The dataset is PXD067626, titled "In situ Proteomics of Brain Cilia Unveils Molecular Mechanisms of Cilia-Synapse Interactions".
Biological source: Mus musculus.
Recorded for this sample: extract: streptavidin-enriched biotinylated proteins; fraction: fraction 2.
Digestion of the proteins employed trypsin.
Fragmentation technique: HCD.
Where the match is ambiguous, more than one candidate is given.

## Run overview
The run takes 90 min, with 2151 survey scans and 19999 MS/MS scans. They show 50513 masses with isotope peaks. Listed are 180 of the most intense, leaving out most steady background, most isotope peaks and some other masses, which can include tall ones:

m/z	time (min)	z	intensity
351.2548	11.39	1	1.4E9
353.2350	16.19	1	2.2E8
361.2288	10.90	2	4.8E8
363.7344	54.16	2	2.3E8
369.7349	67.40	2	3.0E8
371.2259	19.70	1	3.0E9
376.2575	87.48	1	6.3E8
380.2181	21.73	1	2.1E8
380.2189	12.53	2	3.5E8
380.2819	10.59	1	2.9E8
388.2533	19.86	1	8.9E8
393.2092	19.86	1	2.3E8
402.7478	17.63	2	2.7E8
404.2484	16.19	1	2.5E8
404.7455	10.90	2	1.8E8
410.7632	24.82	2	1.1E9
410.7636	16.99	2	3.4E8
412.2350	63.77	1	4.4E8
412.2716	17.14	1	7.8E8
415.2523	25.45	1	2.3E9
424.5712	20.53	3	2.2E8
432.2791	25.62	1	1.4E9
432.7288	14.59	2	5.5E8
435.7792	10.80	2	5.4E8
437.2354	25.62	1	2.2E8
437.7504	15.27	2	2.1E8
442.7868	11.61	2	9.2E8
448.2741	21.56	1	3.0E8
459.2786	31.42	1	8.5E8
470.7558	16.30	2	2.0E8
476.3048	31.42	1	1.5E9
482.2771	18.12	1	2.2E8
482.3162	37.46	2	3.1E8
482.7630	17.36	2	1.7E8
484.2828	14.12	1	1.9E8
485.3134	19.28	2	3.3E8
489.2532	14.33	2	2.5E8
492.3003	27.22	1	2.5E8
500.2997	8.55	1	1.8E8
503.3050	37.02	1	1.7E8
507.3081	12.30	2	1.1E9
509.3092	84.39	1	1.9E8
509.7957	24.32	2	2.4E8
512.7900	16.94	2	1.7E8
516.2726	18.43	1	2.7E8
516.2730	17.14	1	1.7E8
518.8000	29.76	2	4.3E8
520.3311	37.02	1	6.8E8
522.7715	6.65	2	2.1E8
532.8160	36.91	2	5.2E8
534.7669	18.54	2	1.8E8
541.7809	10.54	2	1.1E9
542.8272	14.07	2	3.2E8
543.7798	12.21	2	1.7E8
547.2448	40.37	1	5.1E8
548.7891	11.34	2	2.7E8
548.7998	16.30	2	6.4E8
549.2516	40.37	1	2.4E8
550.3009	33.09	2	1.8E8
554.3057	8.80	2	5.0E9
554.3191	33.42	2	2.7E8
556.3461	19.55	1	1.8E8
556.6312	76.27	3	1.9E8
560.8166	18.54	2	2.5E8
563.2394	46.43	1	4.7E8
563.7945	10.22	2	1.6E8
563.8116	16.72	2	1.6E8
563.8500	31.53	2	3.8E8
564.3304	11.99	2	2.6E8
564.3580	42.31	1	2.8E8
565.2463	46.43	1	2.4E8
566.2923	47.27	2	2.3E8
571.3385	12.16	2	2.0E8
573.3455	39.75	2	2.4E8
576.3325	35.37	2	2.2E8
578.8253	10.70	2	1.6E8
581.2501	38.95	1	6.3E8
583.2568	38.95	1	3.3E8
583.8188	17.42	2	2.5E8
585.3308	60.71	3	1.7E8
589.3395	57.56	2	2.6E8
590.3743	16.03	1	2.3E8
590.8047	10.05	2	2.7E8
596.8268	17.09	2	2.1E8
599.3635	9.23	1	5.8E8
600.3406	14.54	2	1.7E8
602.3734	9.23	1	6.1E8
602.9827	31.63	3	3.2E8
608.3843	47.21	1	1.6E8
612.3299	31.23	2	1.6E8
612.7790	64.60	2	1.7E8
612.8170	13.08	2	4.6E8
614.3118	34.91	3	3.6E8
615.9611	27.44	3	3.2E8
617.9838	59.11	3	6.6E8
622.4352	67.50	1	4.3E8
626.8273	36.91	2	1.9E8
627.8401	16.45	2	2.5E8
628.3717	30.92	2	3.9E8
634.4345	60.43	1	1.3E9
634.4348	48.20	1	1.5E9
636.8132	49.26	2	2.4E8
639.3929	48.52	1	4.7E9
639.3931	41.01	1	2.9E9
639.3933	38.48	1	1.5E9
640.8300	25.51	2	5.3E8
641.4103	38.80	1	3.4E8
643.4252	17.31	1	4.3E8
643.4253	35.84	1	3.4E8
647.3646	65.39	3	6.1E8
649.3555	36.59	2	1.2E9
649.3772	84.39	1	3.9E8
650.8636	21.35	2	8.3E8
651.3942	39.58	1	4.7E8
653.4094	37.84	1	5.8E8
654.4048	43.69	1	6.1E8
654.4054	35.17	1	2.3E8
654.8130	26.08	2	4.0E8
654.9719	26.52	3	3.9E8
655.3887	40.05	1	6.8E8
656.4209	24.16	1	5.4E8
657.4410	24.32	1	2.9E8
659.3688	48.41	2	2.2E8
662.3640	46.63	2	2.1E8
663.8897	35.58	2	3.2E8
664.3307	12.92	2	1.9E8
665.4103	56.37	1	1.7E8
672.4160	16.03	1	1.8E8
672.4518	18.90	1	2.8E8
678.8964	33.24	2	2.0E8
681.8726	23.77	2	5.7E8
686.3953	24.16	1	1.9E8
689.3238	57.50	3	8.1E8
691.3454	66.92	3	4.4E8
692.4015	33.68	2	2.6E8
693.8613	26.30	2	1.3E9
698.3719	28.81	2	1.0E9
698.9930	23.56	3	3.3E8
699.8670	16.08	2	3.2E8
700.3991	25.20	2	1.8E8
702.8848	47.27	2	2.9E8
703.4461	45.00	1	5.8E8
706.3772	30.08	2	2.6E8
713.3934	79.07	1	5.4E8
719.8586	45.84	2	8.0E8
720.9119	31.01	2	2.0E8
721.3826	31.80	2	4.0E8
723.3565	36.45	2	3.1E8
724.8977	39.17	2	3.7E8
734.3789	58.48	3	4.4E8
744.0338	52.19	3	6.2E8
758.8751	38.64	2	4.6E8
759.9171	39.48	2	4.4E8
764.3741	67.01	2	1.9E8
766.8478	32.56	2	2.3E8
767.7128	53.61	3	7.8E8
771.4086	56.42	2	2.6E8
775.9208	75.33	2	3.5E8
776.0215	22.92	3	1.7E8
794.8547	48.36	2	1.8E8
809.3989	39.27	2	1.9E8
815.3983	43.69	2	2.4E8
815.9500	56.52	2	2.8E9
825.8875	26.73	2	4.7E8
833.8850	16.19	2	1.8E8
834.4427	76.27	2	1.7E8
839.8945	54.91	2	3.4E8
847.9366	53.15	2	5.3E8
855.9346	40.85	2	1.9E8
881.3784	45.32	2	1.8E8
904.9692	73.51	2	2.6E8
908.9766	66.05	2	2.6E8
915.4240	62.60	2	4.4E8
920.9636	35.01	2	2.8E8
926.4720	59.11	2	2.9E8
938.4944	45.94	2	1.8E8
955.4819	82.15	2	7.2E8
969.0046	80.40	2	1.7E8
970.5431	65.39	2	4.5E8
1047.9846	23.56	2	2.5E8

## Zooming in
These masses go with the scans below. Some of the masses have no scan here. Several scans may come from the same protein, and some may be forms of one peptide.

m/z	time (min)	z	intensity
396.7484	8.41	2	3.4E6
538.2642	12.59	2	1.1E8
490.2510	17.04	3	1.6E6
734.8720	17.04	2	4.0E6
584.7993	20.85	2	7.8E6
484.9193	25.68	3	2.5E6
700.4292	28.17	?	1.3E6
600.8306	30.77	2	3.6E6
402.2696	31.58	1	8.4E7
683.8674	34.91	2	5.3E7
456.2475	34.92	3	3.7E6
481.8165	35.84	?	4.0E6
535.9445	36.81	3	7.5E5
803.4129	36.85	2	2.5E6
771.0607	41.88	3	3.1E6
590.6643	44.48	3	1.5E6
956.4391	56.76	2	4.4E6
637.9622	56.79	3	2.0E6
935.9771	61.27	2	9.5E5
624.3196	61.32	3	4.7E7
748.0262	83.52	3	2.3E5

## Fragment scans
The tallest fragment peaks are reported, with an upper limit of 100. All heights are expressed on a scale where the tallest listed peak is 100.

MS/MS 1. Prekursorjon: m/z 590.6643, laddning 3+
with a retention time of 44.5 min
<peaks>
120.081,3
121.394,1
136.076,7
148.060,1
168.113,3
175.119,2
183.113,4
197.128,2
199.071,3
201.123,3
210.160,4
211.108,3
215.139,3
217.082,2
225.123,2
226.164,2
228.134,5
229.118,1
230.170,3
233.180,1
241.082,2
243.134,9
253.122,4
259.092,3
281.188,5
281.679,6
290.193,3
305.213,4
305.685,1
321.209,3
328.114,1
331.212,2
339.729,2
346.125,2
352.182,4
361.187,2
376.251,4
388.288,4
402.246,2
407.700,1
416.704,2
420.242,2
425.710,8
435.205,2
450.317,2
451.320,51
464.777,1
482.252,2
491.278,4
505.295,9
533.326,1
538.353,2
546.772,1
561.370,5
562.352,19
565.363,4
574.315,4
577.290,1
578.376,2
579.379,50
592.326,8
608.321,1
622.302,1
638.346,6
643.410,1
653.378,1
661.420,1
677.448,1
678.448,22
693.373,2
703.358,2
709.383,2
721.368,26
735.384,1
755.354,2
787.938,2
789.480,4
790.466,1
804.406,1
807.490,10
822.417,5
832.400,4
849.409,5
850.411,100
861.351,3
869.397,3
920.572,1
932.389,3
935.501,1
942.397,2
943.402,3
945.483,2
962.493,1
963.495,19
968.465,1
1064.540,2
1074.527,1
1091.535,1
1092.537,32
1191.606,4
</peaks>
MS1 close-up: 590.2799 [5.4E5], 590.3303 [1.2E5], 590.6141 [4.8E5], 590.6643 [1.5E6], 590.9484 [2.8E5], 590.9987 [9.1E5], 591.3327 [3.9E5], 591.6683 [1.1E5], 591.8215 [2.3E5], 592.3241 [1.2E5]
First choice: (+304.21)-AESEELEVQK(+304.21) [99%]
Source protein: SRC kinase signaling inhibitor 1 (Srcin1, Q9QWI6)
Assignments: int. ES-H2O = 199.071; int. EV-CO = 201.123; int. EV-H2O = 211.108; int. EL-CO = 215.139; int. ES = 217.082; int. EL-H2O = 225.123; y(1)^2 = 226.164; int. VQ = 228.134; int. EV = 229.118; int. EE-H2O = 241.082; int. EL = 243.134; int. EE = 259.092; y(2)-NH3^2 = 281.679; y(2)^2 = 290.193; tag ion = 305.213; int. ESE-H2O = 328.114; y(3)-NH3^2 = 331.212; y(3)^2 = 339.729; int. ESE = 346.125; b(1) = 376.251; y(1) = 451.320; b(2) = 505.295; y(2)-H2O = 561.370; y(2)-NH3 = 562.352; b(3)-H2O = 574.315; y(2) = 579.379; b(3) = 592.326; y(3)-NH3 = 661.420; y(3) = 678.448; a(4) = 693.373; b(4)-H2O = 703.358; b(4) = 721.368; y(4)-H2O = 789.480; y(4)-NH3 = 790.466; y(4) = 807.490; a(5) = 822.417; b(5)-H2O = 832.400; b(5) = 850.411; y(5) = 920.572; a(6) = 935.501; b(6)-H2O = 945.483; b(6) = 963.495; a(7) = 1064.540; b(7)-H2O = 1074.527; b(7) = 1092.537; b(8) = 1191.606

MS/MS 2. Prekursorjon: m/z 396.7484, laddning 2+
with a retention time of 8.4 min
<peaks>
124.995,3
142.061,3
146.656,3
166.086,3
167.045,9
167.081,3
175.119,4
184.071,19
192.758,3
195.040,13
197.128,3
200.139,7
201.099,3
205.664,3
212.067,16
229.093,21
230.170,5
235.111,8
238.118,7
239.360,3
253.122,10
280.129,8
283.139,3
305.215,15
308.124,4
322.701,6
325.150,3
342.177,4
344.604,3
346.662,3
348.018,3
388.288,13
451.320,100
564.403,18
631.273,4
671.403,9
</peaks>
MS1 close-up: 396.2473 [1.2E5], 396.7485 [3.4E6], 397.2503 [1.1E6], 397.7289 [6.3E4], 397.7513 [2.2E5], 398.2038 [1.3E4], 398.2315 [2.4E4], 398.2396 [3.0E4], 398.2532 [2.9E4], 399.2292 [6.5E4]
First choice: not identified

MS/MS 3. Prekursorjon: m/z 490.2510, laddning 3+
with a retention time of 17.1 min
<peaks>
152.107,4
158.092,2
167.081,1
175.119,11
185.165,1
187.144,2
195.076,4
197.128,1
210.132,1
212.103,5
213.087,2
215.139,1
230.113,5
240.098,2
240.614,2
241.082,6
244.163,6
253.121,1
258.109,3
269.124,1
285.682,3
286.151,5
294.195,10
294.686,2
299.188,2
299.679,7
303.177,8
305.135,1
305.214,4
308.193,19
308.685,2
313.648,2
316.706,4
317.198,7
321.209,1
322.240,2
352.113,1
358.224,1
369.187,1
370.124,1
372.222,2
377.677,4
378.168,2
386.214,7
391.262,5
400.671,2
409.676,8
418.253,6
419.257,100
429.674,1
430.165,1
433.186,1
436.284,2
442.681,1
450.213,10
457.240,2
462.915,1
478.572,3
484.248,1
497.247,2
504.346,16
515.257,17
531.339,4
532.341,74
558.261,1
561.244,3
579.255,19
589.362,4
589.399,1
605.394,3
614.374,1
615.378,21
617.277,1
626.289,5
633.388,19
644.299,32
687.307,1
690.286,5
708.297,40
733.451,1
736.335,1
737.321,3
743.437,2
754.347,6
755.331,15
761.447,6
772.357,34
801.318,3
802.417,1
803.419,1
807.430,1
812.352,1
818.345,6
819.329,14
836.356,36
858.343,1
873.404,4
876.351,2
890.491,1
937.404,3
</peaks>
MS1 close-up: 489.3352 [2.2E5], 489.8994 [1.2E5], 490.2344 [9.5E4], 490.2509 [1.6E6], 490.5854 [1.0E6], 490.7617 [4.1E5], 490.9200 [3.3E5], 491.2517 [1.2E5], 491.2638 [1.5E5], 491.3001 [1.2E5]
First choice: (+304.21)-NLTQEEM(+15.99)QR [99%]
Source protein: Eukaryotic translation initiation factor 3 subunit A (Eif3a, P23116)
Assignments: y(1)-NH3 = 158.092; y(1) = 175.119; int. LT-CO = 187.144; int. LT-H2O = 197.128; int. TQ-H2O = 212.103; int. LT = 215.139; int. TQ = 230.113; int. QE-H2O = 240.098; int. QE = 258.109; y(2)-NH3 = 286.151; y(2) = 303.177; tag ion = 305.214; y(3)-CH4SO = 386.214; a(1) = 391.262; y(6)-H2O^2 = 409.676; b(1) = 419.257; y(3)-NH3 = 433.186; y(3) = 450.213; p-H2O^3 = 484.248; a(2) = 504.346; y(4)-CH4SO = 515.257; b(2) = 532.341; y(4)-H2O = 561.244; y(4) = 579.255; a(3) = 605.394; b(3)-H2O = 615.378; b(3) = 633.388; y(5)-CH4SO = 644.299; y(5)-H2O = 690.286; y(5) = 708.297; a(4) = 733.451; b(4)-H2O = 743.437; b(4) = 761.447; y(6)-CH4SO = 772.357; y(6)-H2O = 818.345; y(6)-NH3 = 819.329; y(6) = 836.356; y(7)-CH4SO = 873.404; b(5) = 890.491; y(7) = 937.404

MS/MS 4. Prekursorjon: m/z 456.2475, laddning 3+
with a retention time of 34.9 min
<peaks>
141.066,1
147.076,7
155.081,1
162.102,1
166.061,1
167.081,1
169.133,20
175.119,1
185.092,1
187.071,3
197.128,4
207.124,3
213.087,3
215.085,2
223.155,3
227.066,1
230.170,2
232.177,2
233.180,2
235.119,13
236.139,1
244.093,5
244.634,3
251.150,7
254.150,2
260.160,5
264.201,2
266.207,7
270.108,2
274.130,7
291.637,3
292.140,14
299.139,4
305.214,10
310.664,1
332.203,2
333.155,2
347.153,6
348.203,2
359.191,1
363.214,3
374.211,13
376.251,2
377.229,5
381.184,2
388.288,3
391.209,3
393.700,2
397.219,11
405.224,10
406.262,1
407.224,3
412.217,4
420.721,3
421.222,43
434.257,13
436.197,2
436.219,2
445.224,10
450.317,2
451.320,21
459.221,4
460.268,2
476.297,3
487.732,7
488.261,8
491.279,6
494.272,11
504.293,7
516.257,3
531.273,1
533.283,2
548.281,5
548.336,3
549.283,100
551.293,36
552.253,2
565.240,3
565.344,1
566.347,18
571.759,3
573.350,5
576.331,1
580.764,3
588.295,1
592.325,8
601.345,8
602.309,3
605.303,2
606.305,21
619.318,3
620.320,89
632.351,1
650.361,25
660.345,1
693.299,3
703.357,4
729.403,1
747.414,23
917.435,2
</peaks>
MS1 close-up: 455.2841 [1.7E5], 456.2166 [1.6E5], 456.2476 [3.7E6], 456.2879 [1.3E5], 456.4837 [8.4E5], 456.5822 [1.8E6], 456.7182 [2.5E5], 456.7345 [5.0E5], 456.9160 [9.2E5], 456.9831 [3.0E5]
First choice: (+304.21)-EDAPVGPHLQ [99%]
Source protein: Eukaryotic translation initiation factor 3 subunit A (Eif3a, P23116)
Assignments: y(1) = 147.076; int. GP = 155.081; int. PV-CO = 169.133; int. DA = 187.071; int. PV = 197.128; int. PH-CO = 207.124; int. HL-CO = 223.155; int. PH = 235.119; int. HL = 251.150; int. PVG = 254.150; y(2) = 260.160; int. GPH = 292.140; tag ion = 305.214; int. PHL = 348.203; y(7)^2 = 374.211; int. VGPH = 391.209; y(3) = 397.219; int. GPHL = 405.224; a(1) = 406.262; b(1) = 434.257; int. PVGPH = 488.261; y(4) = 494.272; b(2)-H2O = 531.273; b(2) = 549.283; y(5) = 551.293; a(3) = 592.325; int. PVGPHL = 601.345; b(3)-H2O = 602.309; b(3) = 620.320; y(6) = 650.361; y(7) = 747.414

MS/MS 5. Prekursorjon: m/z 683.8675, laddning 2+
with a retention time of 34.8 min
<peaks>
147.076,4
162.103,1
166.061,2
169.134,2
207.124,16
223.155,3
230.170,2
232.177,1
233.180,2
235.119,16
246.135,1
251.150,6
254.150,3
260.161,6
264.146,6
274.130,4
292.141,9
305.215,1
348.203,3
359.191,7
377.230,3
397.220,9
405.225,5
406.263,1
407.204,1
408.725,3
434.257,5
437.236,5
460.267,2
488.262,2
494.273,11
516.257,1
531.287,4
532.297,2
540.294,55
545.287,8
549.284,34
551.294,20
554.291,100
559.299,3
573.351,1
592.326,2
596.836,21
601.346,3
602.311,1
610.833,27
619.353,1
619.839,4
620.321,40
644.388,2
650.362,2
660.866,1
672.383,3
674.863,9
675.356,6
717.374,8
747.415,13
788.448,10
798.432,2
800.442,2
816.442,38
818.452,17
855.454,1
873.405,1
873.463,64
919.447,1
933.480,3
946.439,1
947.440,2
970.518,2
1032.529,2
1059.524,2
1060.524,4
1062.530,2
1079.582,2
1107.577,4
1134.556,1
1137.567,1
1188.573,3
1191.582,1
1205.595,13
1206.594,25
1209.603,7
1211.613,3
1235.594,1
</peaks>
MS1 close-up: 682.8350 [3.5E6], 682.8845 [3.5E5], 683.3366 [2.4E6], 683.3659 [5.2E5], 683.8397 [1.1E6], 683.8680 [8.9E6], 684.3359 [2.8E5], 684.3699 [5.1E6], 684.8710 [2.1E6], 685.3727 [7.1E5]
The same neutral mass as scan 4, at another charge and at about the same time. Shared peaks include that scan's b(3), y(1), y(2), y(3), y(4), y(5), y(6) and y(7).
First choice: (+304.21)-EDAPVGPHLQ [99%]
Source protein: Eukaryotic translation initiation factor 3 subunit A (Eif3a, P23116)
Assignments: y(1) = 147.076; int. PH-CO = 207.124; int. HL-CO = 223.155; int. PH = 235.119; int. HL = 251.150; int. PVG = 254.150; y(2) = 260.161; int. GPH = 292.141; tag ion = 305.215; int. PHL = 348.203; y(3) = 397.220; int. GPHL = 405.225; a(1) = 406.263; b(1) = 434.257; int. PVGPH = 488.262; y(4) = 494.273; b(8)-H2O^2 = 545.287; b(2) = 549.284; y(5) = 551.294; b(8)^2 = 554.291; a(3) = 592.326; int. PVGPHL = 601.346; b(3)-H2O = 602.311; b(9)^2 = 610.833; b(3) = 620.321; y(6) = 650.362; p-H2O^2 = 674.863; p-NH3^2 = 675.356; b(4) = 717.374; y(7) = 747.415; a(5) = 788.448; b(5)-H2O = 798.432; b(5) = 816.442; y(8) = 818.452; b(6)-H2O = 855.454; b(6) = 873.463; y(9) = 933.480; b(7) = 970.518; a(8) = 1079.582; b(8) = 1107.577

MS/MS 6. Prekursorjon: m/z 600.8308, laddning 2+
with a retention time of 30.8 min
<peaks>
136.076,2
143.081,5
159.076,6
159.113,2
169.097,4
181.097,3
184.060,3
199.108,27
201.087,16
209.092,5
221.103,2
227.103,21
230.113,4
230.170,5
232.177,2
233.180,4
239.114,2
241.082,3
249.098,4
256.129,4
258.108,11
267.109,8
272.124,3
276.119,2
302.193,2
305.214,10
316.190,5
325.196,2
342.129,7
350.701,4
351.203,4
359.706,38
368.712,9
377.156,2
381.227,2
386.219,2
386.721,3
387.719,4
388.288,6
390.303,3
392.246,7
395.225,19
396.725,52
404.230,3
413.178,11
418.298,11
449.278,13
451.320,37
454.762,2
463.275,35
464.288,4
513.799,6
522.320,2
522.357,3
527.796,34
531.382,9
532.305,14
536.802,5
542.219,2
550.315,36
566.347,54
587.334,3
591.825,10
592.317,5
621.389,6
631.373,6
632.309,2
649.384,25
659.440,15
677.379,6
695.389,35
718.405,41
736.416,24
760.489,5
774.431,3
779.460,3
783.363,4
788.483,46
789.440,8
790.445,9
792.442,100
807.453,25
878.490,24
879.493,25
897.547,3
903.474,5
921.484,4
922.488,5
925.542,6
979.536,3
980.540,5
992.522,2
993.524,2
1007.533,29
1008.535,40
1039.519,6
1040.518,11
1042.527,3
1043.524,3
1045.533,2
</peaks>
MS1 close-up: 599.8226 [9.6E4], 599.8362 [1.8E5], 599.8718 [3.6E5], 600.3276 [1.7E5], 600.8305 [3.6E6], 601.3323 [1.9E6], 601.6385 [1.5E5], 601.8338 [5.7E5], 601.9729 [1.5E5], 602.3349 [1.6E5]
First choice: (+304.21)-ILQEHEQ [95%]
Source protein: Eukaryotic translation initiation factor 3 subunit A (Eif3a, P23116)
Assignments: y(2)-H2O = 258.108; y(2) = 276.119; tag ion = 305.214; a(1) = 390.303; y(3) = 413.178; b(1) = 418.298; b(5)-NH3^2 = 454.762; b(5)^2 = 463.275; b(6)^2 = 527.796; b(2) = 531.382; y(4) = 542.219; p-H2O^2 = 591.825; p-NH3^2 = 592.317; b(3) = 659.440; a(4) = 760.489; y(6) = 783.363; b(4) = 788.483; a(5) = 897.547; b(5) = 925.542

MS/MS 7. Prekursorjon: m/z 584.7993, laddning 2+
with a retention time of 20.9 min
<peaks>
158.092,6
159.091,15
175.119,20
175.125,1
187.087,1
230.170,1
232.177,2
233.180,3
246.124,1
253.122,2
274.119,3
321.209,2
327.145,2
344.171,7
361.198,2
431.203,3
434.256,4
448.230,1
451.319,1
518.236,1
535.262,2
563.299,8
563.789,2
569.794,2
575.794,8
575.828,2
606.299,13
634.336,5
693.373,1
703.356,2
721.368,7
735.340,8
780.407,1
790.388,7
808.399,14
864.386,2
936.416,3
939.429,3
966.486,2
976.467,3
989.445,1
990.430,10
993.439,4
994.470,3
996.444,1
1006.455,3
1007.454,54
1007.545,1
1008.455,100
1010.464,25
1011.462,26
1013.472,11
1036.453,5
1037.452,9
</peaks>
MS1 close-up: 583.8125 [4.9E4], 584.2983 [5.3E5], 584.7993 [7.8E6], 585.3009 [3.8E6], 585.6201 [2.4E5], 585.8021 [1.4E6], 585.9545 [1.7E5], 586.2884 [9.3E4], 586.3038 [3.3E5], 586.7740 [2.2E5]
First choice: (+304.21)-EEASSWR [99%]
Source protein: Eukaryotic translation initiation factor 3 subunit A (Eif3a, P23116)
Assignments: y(1)-NH3 = 158.092; imm W = 159.091; y(1) = 175.119; y(2)-NH3 = 344.171; y(2) = 361.198; y(3)-NH3 = 431.203; b(1) = 434.256; y(3) = 448.230; y(4)-NH3 = 518.236; y(4) = 535.262; b(2) = 563.299; p-H2O^2 = 575.794; y(5) = 606.299; b(3) = 634.336; a(4) = 693.373; b(4)-H2O = 703.356; b(4) = 721.368; y(6) = 735.340; a(5) = 780.407; b(5)-H2O = 790.388; b(5) = 808.399; a(6) = 966.486; b(6)-H2O = 976.467; b(6) = 994.470

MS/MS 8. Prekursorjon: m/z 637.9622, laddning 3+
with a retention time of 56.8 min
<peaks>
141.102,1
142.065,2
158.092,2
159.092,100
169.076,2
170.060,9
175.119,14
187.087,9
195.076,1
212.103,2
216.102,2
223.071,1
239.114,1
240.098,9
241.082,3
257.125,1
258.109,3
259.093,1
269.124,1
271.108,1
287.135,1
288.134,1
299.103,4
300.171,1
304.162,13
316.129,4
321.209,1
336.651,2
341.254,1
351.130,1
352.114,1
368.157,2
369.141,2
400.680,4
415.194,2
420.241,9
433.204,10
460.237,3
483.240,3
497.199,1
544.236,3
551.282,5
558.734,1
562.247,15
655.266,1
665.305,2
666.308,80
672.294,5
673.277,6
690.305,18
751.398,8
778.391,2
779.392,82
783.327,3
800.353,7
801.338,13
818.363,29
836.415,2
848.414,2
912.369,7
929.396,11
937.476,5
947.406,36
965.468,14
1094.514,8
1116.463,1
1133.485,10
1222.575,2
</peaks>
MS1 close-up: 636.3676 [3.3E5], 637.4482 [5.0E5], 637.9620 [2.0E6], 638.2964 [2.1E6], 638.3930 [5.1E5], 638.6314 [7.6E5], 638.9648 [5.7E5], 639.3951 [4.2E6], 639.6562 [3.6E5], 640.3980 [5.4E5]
First choice: (+304.21)-DMDLWEQQEEER [99%]
Source protein: Eukaryotic translation initiation factor 3 subunit A (Eif3a, P23116)
Assignments: y(1)-NH3 = 158.092; imm W = 159.092; y(1) = 175.119; int. EQ-H2O = 240.098; int. EE-H2O = 241.082; int. QQ = 257.125; int. EQ = 258.109; int. EE = 259.093; y(2)-NH3 = 287.135; int. WE-CO = 288.134; int. LW = 300.171; y(2) = 304.162; int. WE = 316.129; y(5)-H2O^2 = 336.651; y(6)-H2O^2 = 400.680; y(3)-H2O = 415.194; b(1) = 420.241; y(3) = 433.204; y(4)-H2O = 544.236; b(2) = 551.282; y(8)-NH3^2 = 558.734; y(4) = 562.247; b(3) = 666.308; y(5)-H2O = 672.294; y(5)-NH3 = 673.277; y(5) = 690.305; a(4) = 751.398; b(4) = 779.392; y(6)-H2O = 800.353; y(6)-NH3 = 801.338; y(6) = 818.363; y(7)-H2O = 929.396; a(5) = 937.476; y(7) = 947.406; b(5) = 965.468; b(6) = 1094.514; y(8)-NH3 = 1116.463; y(8) = 1133.485; b(7) = 1222.575

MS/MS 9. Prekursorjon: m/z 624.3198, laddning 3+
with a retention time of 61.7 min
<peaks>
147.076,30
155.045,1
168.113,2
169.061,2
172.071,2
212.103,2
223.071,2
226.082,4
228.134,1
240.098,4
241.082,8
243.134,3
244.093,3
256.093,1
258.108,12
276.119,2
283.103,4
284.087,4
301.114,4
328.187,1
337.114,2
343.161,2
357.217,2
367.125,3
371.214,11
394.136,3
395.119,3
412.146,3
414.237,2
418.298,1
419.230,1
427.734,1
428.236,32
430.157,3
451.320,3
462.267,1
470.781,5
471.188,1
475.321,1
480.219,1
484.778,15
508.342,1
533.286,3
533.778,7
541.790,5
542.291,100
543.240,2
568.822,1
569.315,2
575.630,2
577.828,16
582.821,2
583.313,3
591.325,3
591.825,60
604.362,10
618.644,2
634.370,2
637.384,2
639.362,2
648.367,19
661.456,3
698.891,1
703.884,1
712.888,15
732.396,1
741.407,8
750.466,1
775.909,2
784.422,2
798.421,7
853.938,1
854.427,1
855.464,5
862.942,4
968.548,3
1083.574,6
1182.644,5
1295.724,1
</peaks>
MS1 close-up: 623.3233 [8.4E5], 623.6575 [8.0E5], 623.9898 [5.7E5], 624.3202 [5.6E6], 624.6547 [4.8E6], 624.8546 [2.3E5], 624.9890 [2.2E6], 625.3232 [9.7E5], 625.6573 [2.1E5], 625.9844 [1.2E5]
First choice: (+304.21)-LGEHNIDVLEGNEQ [99%]
Source protein: Trypsin (P00761, Sus scrofa), a common contaminant
Assignments: y(1) = 147.076; int. GN = 172.071; int. NE-H2O = 226.082; int. NI = 228.134; int. LE = 243.134; int. NE = 244.093; y(2)-H2O = 258.108; y(2) = 276.119; int. EGN-H2O = 283.103; int. EGN = 301.114; int. IDV = 328.187; int. NID = 343.161; b(4)^2 = 371.214; b(1) = 418.298; b(5)-H2O^2 = 419.230; b(5)^2 = 428.236; y(4)-NH3 = 430.157; b(2) = 475.321; int. HNID = 480.219; b(6)^2 = 484.778; b(7)-H2O^2 = 533.286; b(7)-NH3^2 = 533.778; b(7)^2 = 542.291; b(8)-H2O^2 = 582.821; b(8)-NH3^2 = 583.313; b(8)^2 = 591.825; b(3) = 604.362; p-NH3^3 = 618.644; b(9)-H2O^2 = 639.362; b(9)^2 = 648.367; b(10)-H2O^2 = 703.884; b(10)^2 = 712.888; b(11)-H2O^2 = 732.396; b(12)^2 = 798.421; b(13)-H2O^2 = 853.938; b(13)-NH3^2 = 854.427; b(5) = 855.464; b(13)^2 = 862.942; b(6) = 968.548; b(7) = 1083.574; b(8) = 1182.644; b(9) = 1295.724

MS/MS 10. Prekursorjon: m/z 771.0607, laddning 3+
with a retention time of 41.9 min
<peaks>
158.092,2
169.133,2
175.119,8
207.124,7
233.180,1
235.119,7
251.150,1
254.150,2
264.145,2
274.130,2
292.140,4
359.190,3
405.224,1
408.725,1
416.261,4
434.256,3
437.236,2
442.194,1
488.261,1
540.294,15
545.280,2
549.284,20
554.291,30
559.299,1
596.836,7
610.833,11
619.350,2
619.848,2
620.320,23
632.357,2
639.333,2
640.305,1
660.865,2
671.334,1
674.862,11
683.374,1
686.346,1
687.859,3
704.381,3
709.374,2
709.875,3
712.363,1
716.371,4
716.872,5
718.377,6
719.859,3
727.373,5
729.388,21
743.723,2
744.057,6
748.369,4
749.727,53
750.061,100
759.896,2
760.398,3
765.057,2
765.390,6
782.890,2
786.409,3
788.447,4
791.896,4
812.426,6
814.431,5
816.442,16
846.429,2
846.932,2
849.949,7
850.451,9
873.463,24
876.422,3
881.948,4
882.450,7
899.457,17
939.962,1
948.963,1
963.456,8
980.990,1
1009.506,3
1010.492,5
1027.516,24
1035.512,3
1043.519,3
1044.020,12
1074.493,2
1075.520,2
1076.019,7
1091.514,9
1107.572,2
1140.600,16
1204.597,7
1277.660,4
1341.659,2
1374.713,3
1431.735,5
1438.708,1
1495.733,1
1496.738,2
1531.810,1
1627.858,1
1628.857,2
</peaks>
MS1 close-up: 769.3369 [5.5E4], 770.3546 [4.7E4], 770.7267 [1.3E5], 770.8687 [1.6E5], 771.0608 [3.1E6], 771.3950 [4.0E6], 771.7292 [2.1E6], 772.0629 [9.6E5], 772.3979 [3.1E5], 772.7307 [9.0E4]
Against scan 4, the neutral mass is about 944.44 Da heavier. Recurring here: that scan's b(1), b(2) and b(3). Shifted by that mass: scan 4's y(1) to 1091.514 (y(9) here), y(2) to 1204.597 (y(10) here), y(3) to 1341.659 (y(11) here), y(4) to 1438.708 (y(12) here), y(5) to 1495.733 (y(13) here).
First choice: (+304.21)-EDAPVGPHLQSM(+15.99)PSEQIR [99%]
Source protein: Eukaryotic translation initiation factor 3 subunit A (Eif3a, P23116)
Assignments: y(1)-NH3 = 158.092; y(1) = 175.119; int. PVG = 254.150; int. GPH = 292.140; int. GPHL = 405.224; y(3) = 416.261; b(1) = 434.256; int. PSEQ = 442.194; int. PVGPH = 488.261; b(8)-H2O^2 = 545.280; b(2) = 549.284; b(8)^2 = 554.291; b(9)^2 = 610.833; b(3) = 620.320; y(11)-CH4SO^2 = 639.333; y(11)^2 = 671.334; b(10)^2 = 674.862; y(12)-CH4SO^2 = 687.859; b(11)-H2O^2 = 709.374; b(11)-H2O^2+i = 709.875; y(6)-NH3 = 712.363; y(13)-CH4SO^2 = 716.371; y(13)-CH4SO^2+i = 716.872; b(11)^2 = 718.377; y(12)^2 = 719.859; y(6) = 729.388; y(13)^2 = 748.369; p-CH4SO^3 = 749.727; p-CH4SO^3+i = 750.061; p-H2O^3 = 765.057; p-NH3^3 = 765.390; b(12)-H2O^2 = 782.890; a(5) = 788.447; b(12)^2 = 791.896; y(7)-CH4SO = 812.426; y(15)-CH4SO^2 = 814.431; b(5) = 816.442; y(15)^2 = 846.429; y(15)^2+i = 846.932; y(16)-CH4SO^2 = 849.949; y(16)-CH4SO^2+i = 850.451; b(6) = 873.463; y(7) = 876.422; y(16)^2 = 881.948; y(16)^2+i = 882.450; y(8)-CH4SO = 899.457; y(8) = 963.456; y(9)-CH4SO = 1027.516; y(9)-NH3 = 1074.493; y(9) = 1091.514; b(8) = 1107.572; y(10)-CH4SO = 1140.600; y(10) = 1204.597; y(11)-CH4SO = 1277.660; y(11) = 1341.659; y(12)-CH4SO = 1374.713; y(13)-CH4SO = 1431.735; y(12) = 1438.708; y(13) = 1495.733; y(13)+i = 1496.738; y(15)-CH4SO = 1627.858; y(15)-CH4SO+i = 1628.857

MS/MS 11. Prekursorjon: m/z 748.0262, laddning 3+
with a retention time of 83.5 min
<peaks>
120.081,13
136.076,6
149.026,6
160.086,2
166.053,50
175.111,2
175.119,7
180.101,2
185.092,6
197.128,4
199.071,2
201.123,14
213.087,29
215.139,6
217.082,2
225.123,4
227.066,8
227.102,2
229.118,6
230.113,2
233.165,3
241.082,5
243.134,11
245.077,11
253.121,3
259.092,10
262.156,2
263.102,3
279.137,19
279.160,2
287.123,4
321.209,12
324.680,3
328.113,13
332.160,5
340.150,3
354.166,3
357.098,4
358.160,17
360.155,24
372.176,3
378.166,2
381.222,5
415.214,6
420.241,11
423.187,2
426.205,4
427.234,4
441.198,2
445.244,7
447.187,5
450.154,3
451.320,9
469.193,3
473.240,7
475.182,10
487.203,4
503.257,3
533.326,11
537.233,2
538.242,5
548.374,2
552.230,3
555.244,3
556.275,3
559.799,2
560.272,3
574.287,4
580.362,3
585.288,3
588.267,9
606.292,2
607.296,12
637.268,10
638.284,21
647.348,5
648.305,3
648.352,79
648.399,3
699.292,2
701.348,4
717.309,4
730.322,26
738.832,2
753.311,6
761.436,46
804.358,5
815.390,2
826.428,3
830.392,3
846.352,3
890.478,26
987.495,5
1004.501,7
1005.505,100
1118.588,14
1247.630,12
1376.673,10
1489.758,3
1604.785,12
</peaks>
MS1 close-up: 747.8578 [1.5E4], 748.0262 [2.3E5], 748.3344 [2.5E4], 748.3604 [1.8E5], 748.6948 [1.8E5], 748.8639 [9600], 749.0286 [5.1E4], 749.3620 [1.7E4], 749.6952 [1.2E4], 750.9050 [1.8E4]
First choice: (+304.21)-DIDIEDLEELDPDFIM(+15.99) [99%]
Source protein: Eukaryotic translation initiation factor 3 subunit A (Eif3a, P23116)
Assignments: imm F = 120.081; y(1) = 166.053; int. DP-CO = 185.092; int. ID-CO = 201.123; int. DP = 213.087; y(2)-CH4SO = 215.139; int. ED-CO = 217.082; int. IE-H2O = 225.123; int. ED-H2O = 227.066; int. ID = 229.118; int. EE-H2O = 241.082; int. IE = 243.134; int. ED = 245.077; int. EE = 259.092; int. DF = 263.102; y(2) = 279.137; int. DPD = 328.113; int. DIE-H2O = 340.150; int. LEE-H2O = 354.166; int. DIE = 358.160; int. PDF = 360.155; int. LEE = 372.176; b(1) = 420.241; y(3) = 426.205; int. LDPD = 441.198; int. PDFI = 473.240; int. DPDF = 475.182; int. EDLE = 487.203; b(2) = 533.326; y(5)-CH4SO = 574.287; y(5) = 638.284; b(3) = 648.352; y(6) = 753.311; b(4) = 761.436; b(5) = 890.478; b(6)-H2O = 987.495; b(6) = 1005.505; b(7) = 1118.588; b(8) = 1247.630; b(9) = 1376.673; b(10) = 1489.758; b(11) = 1604.785

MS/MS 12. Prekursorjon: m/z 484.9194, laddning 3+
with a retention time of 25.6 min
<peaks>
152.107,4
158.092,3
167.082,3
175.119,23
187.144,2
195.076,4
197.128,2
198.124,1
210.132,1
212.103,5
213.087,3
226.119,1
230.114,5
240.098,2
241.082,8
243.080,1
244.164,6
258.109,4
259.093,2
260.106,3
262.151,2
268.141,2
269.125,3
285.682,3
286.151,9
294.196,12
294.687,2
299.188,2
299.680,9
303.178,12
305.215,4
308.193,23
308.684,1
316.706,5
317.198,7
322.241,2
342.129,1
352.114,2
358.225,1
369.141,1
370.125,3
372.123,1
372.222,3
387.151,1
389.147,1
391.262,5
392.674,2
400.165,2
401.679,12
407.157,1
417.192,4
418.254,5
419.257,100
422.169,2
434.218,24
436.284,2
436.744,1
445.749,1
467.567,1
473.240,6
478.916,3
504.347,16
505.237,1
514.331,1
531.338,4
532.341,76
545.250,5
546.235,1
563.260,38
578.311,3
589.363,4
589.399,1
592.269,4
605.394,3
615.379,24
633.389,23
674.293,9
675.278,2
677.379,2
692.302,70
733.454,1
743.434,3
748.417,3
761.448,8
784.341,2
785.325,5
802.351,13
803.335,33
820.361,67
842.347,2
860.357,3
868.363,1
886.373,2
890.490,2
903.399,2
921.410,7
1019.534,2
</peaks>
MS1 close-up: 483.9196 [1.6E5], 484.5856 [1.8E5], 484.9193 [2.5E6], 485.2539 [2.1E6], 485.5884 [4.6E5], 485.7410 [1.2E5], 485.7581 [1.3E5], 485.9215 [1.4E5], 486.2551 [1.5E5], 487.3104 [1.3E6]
Against scan 3, this peptide measures about 15.99 Da lighter. Shared peaks include that scan's b(1), b(2), b(3), b(4), b(5), y(1) and y(2). Shifted by that mass: scan 3's y(3) to 434.218, y(4) to 563.260, y(5) to 692.302, y(6) to 820.361, y(7) to 921.410.
First choice: (+304.21)-NLTQEEMQR [99%]
Source protein: Eukaryotic translation initiation factor 3 subunit A (Eif3a, P23116)
Assignments: y(1)-NH3 = 158.092; y(1) = 175.119; int. TQ-H2O = 212.103; int. TQ = 230.114; int. QE-H2O = 240.098; int. EE-H2O = 241.082; int. QE = 258.109; int. EE = 259.093; int. MQ = 260.106; y(2)-NH3 = 286.151; y(2) = 303.178; tag ion = 305.215; int. QEE-H2O = 369.141; int. QEE = 387.151; int. EMQ = 389.147; a(1) = 391.262; y(6)-H2O^2 = 401.679; y(3)-NH3 = 417.192; b(1) = 419.257; y(3) = 434.218; p-H2O^3 = 478.916; a(2) = 504.347; b(2)-H2O = 514.331; b(2) = 532.341; y(4)-H2O = 545.250; y(4)-NH3 = 546.235; y(4) = 563.260; a(3) = 605.394; b(3)-H2O = 615.379; b(3) = 633.389; y(5)-H2O = 674.293; y(5)-NH3 = 675.278; y(5) = 692.302; a(4) = 733.454; b(4)-H2O = 743.434; b(4) = 761.448; y(6)-H2O = 802.351; y(6)-NH3 = 803.335; y(6) = 820.361; b(5) = 890.490; y(7)-H2O = 903.399; y(7) = 921.410; b(6) = 1019.534

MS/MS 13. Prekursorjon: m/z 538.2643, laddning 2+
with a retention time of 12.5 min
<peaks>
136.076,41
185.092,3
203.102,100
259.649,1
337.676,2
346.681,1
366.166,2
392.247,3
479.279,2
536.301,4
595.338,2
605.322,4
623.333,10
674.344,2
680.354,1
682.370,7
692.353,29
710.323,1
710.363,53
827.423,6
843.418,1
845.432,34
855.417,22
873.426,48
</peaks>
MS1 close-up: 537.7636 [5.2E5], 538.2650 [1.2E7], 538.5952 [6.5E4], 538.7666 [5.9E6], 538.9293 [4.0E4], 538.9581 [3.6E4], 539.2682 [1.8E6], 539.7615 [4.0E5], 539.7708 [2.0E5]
First choice: (+304.21)-SSGSSYPS [99%]
Source protein: Trypsin (P00761, Sus scrofa), a common contaminant
Assignments: imm Y = 136.076; y(2)-H2O = 185.092; y(2) = 203.102; y(3) = 366.166; b(1) = 392.247; b(2) = 479.279; b(3) = 536.301; a(4) = 595.338; b(4)-H2O = 605.322; b(4) = 623.333; a(5) = 682.370; b(5)-H2O = 692.353; b(5) = 710.363; a(6) = 845.432; b(6)-H2O = 855.417; b(6) = 873.426

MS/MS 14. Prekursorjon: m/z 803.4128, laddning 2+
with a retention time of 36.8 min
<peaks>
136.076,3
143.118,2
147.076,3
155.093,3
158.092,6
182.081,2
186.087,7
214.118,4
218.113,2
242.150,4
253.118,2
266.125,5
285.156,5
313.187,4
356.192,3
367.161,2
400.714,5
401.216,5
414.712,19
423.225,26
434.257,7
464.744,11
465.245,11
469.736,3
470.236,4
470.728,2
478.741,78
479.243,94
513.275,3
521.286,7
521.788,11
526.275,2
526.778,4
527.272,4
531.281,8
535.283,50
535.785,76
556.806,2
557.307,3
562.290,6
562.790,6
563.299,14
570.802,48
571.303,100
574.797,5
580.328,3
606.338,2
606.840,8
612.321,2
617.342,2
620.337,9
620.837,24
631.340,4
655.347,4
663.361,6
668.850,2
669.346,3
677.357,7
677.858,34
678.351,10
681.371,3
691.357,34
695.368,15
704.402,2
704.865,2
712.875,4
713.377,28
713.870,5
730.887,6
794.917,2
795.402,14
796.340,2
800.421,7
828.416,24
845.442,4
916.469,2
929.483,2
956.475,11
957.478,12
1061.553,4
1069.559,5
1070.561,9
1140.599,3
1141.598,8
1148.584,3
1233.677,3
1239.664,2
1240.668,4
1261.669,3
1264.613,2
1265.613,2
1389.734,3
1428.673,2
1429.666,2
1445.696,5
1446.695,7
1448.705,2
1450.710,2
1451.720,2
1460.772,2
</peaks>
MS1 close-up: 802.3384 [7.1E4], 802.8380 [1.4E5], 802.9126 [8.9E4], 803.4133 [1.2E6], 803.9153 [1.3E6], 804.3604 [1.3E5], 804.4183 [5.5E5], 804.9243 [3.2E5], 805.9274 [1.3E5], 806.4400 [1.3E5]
First choice: (+304.21)-EEQHQLAVNAY [99%]
Source protein: Eukaryotic translation initiation factor 3 subunit A (Eif3a, P23116)
Assignments: imm Y = 136.076; y(1) = 182.081; y(2) = 253.118; int. AVN = 285.156; int. QLA = 313.187; int. AVNA = 356.192; y(3) = 367.161; b(1) = 434.257; b(5)-H2O^2 = 469.736; b(5)^2 = 478.741; b(5)^2+i = 479.243; b(6)-H2O^2 = 526.275; b(6)^2 = 535.283; b(7)-NH3^2 = 562.290; b(7)-NH3^2+i = 562.790; b(2) = 563.299; b(7)^2 = 570.802; b(8)^2 = 620.337; a(3) = 663.361; b(9)-NH3^2 = 668.850; b(9)-NH3^2+i = 669.346; b(9)^2 = 677.357; b(3) = 691.357; b(10)^2 = 712.875; a(4) = 800.421; b(4) = 828.416; b(5) = 956.475; b(5)+i = 957.478; b(6) = 1069.559; b(7) = 1140.599; b(8) = 1239.664

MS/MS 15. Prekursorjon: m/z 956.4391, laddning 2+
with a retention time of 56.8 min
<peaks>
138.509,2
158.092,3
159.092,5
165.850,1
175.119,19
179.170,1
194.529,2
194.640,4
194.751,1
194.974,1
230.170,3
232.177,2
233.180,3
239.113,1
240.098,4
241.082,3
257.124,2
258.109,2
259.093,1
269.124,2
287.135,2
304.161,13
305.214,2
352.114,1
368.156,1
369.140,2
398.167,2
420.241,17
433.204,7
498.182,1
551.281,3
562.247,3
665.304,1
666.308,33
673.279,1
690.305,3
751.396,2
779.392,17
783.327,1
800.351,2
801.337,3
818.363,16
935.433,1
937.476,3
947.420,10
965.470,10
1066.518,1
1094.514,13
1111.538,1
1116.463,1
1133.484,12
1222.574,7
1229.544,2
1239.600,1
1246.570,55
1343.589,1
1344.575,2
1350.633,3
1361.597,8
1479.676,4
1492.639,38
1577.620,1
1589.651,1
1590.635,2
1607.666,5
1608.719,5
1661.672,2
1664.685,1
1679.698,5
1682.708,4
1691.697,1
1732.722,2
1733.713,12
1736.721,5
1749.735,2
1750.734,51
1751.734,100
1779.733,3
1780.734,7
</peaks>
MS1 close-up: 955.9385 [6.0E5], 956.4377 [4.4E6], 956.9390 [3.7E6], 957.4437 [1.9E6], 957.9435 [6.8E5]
The same neutral mass as scan 8, in a different charge state and at about the same time. The peaks in common include that scan's b(7), y(1), y(2), y(3), y(4), y(5), y(6) and y(8).
First choice: (+304.21)-DMDLWEQQEEER [99%]
Source protein: Eukaryotic translation initiation factor 3 subunit A (Eif3a, P23116)
Assignments: y(1)-NH3 = 158.092; imm W = 159.092; y(1) = 175.119; int. EQ-H2O = 240.098; int. EE-H2O = 241.082; int. QQ = 257.124; int. EQ = 258.109; int. EE = 259.093; y(2)-NH3 = 287.135; y(2) = 304.161; tag ion = 305.214; b(1) = 420.241; y(3) = 433.204; b(2) = 551.281; y(4) = 562.247; b(3) = 666.308; y(5)-NH3 = 673.279; y(5) = 690.305; a(4) = 751.396; b(4) = 779.392; y(6)-H2O = 800.351; y(6)-NH3 = 801.337; y(6) = 818.363; a(5) = 937.476; b(5) = 965.470; a(6) = 1066.518; b(6) = 1094.514; y(8)-NH3 = 1116.463; y(8) = 1133.484; b(7) = 1222.574; y(9)-NH3 = 1229.544; y(9) = 1246.570; y(10)-H2O = 1343.589; y(10)-NH3 = 1344.575; b(8) = 1350.633; y(10) = 1361.597; b(9) = 1479.676; y(11) = 1492.639; b(10) = 1608.719

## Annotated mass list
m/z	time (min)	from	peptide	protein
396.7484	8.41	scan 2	not assigned	-
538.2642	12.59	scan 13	(+304.21)-SSGSSYPS	Trypsin (P00761) of Sus scrofa, a contaminant
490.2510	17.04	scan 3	(+304.21)-NLTQEEM(+15.99)QR	Eif3a
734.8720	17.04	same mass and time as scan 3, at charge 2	(+304.21)-NLTQEEM(+15.99)QR	Eif3a
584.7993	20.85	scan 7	(+304.21)-EEASSWR	Eif3a
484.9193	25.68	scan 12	(+304.21)-NLTQEEMQR	Eif3a
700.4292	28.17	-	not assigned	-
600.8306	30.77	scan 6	(+304.21)-ILQEHEQ	Eif3a
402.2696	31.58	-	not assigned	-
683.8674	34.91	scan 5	(+304.21)-EDAPVGPHLQ	Eif3a
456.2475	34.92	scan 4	(+304.21)-EDAPVGPHLQ	Eif3a
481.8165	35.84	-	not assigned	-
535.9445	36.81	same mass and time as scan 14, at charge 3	(+304.21)-EEQHQLAVNAY	Eif3a
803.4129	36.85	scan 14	(+304.21)-EEQHQLAVNAY	Eif3a
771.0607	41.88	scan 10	(+304.21)-EDAPVGPHLQSM(+15.99)PSEQIR	Eif3a
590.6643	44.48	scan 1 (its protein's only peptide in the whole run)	(+304.21)-AESEELEVQK(+304.21)	Srcin1 (rests on one peptide)
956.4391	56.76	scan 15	(+304.21)-DMDLWEQQEEER	Eif3a
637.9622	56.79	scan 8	(+304.21)-DMDLWEQQEEER	Eif3a
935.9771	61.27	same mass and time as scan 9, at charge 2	(+304.21)-LGEHNIDVLEGNEQ	Trypsin (P00761) of Sus scrofa, a contaminant
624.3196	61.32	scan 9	(+304.21)-LGEHNIDVLEGNEQ	Trypsin (P00761) of Sus scrofa, a contaminant
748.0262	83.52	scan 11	(+304.21)-DIDIEDLEELDPDFIM(+15.99)	Eif3a

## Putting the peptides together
- Scans 3, 4, 5, 6, 7, 8, 10, 11, 12, 14 and 15: 8 peptides of Eukaryotic translation initiation factor 3 subunit A (Eif3a, P23116). These scans cover residues 309-317, 503-520, 547-557, 624-630, 655-670, 721-732 and 1269-1275 of its 1344 residues.
- Scans 9 and 13: 2 peptides of Trypsin (P00761, Sus scrofa), a common contaminant. These scans cover residues 58-71 and 134-141 of its 231 residues.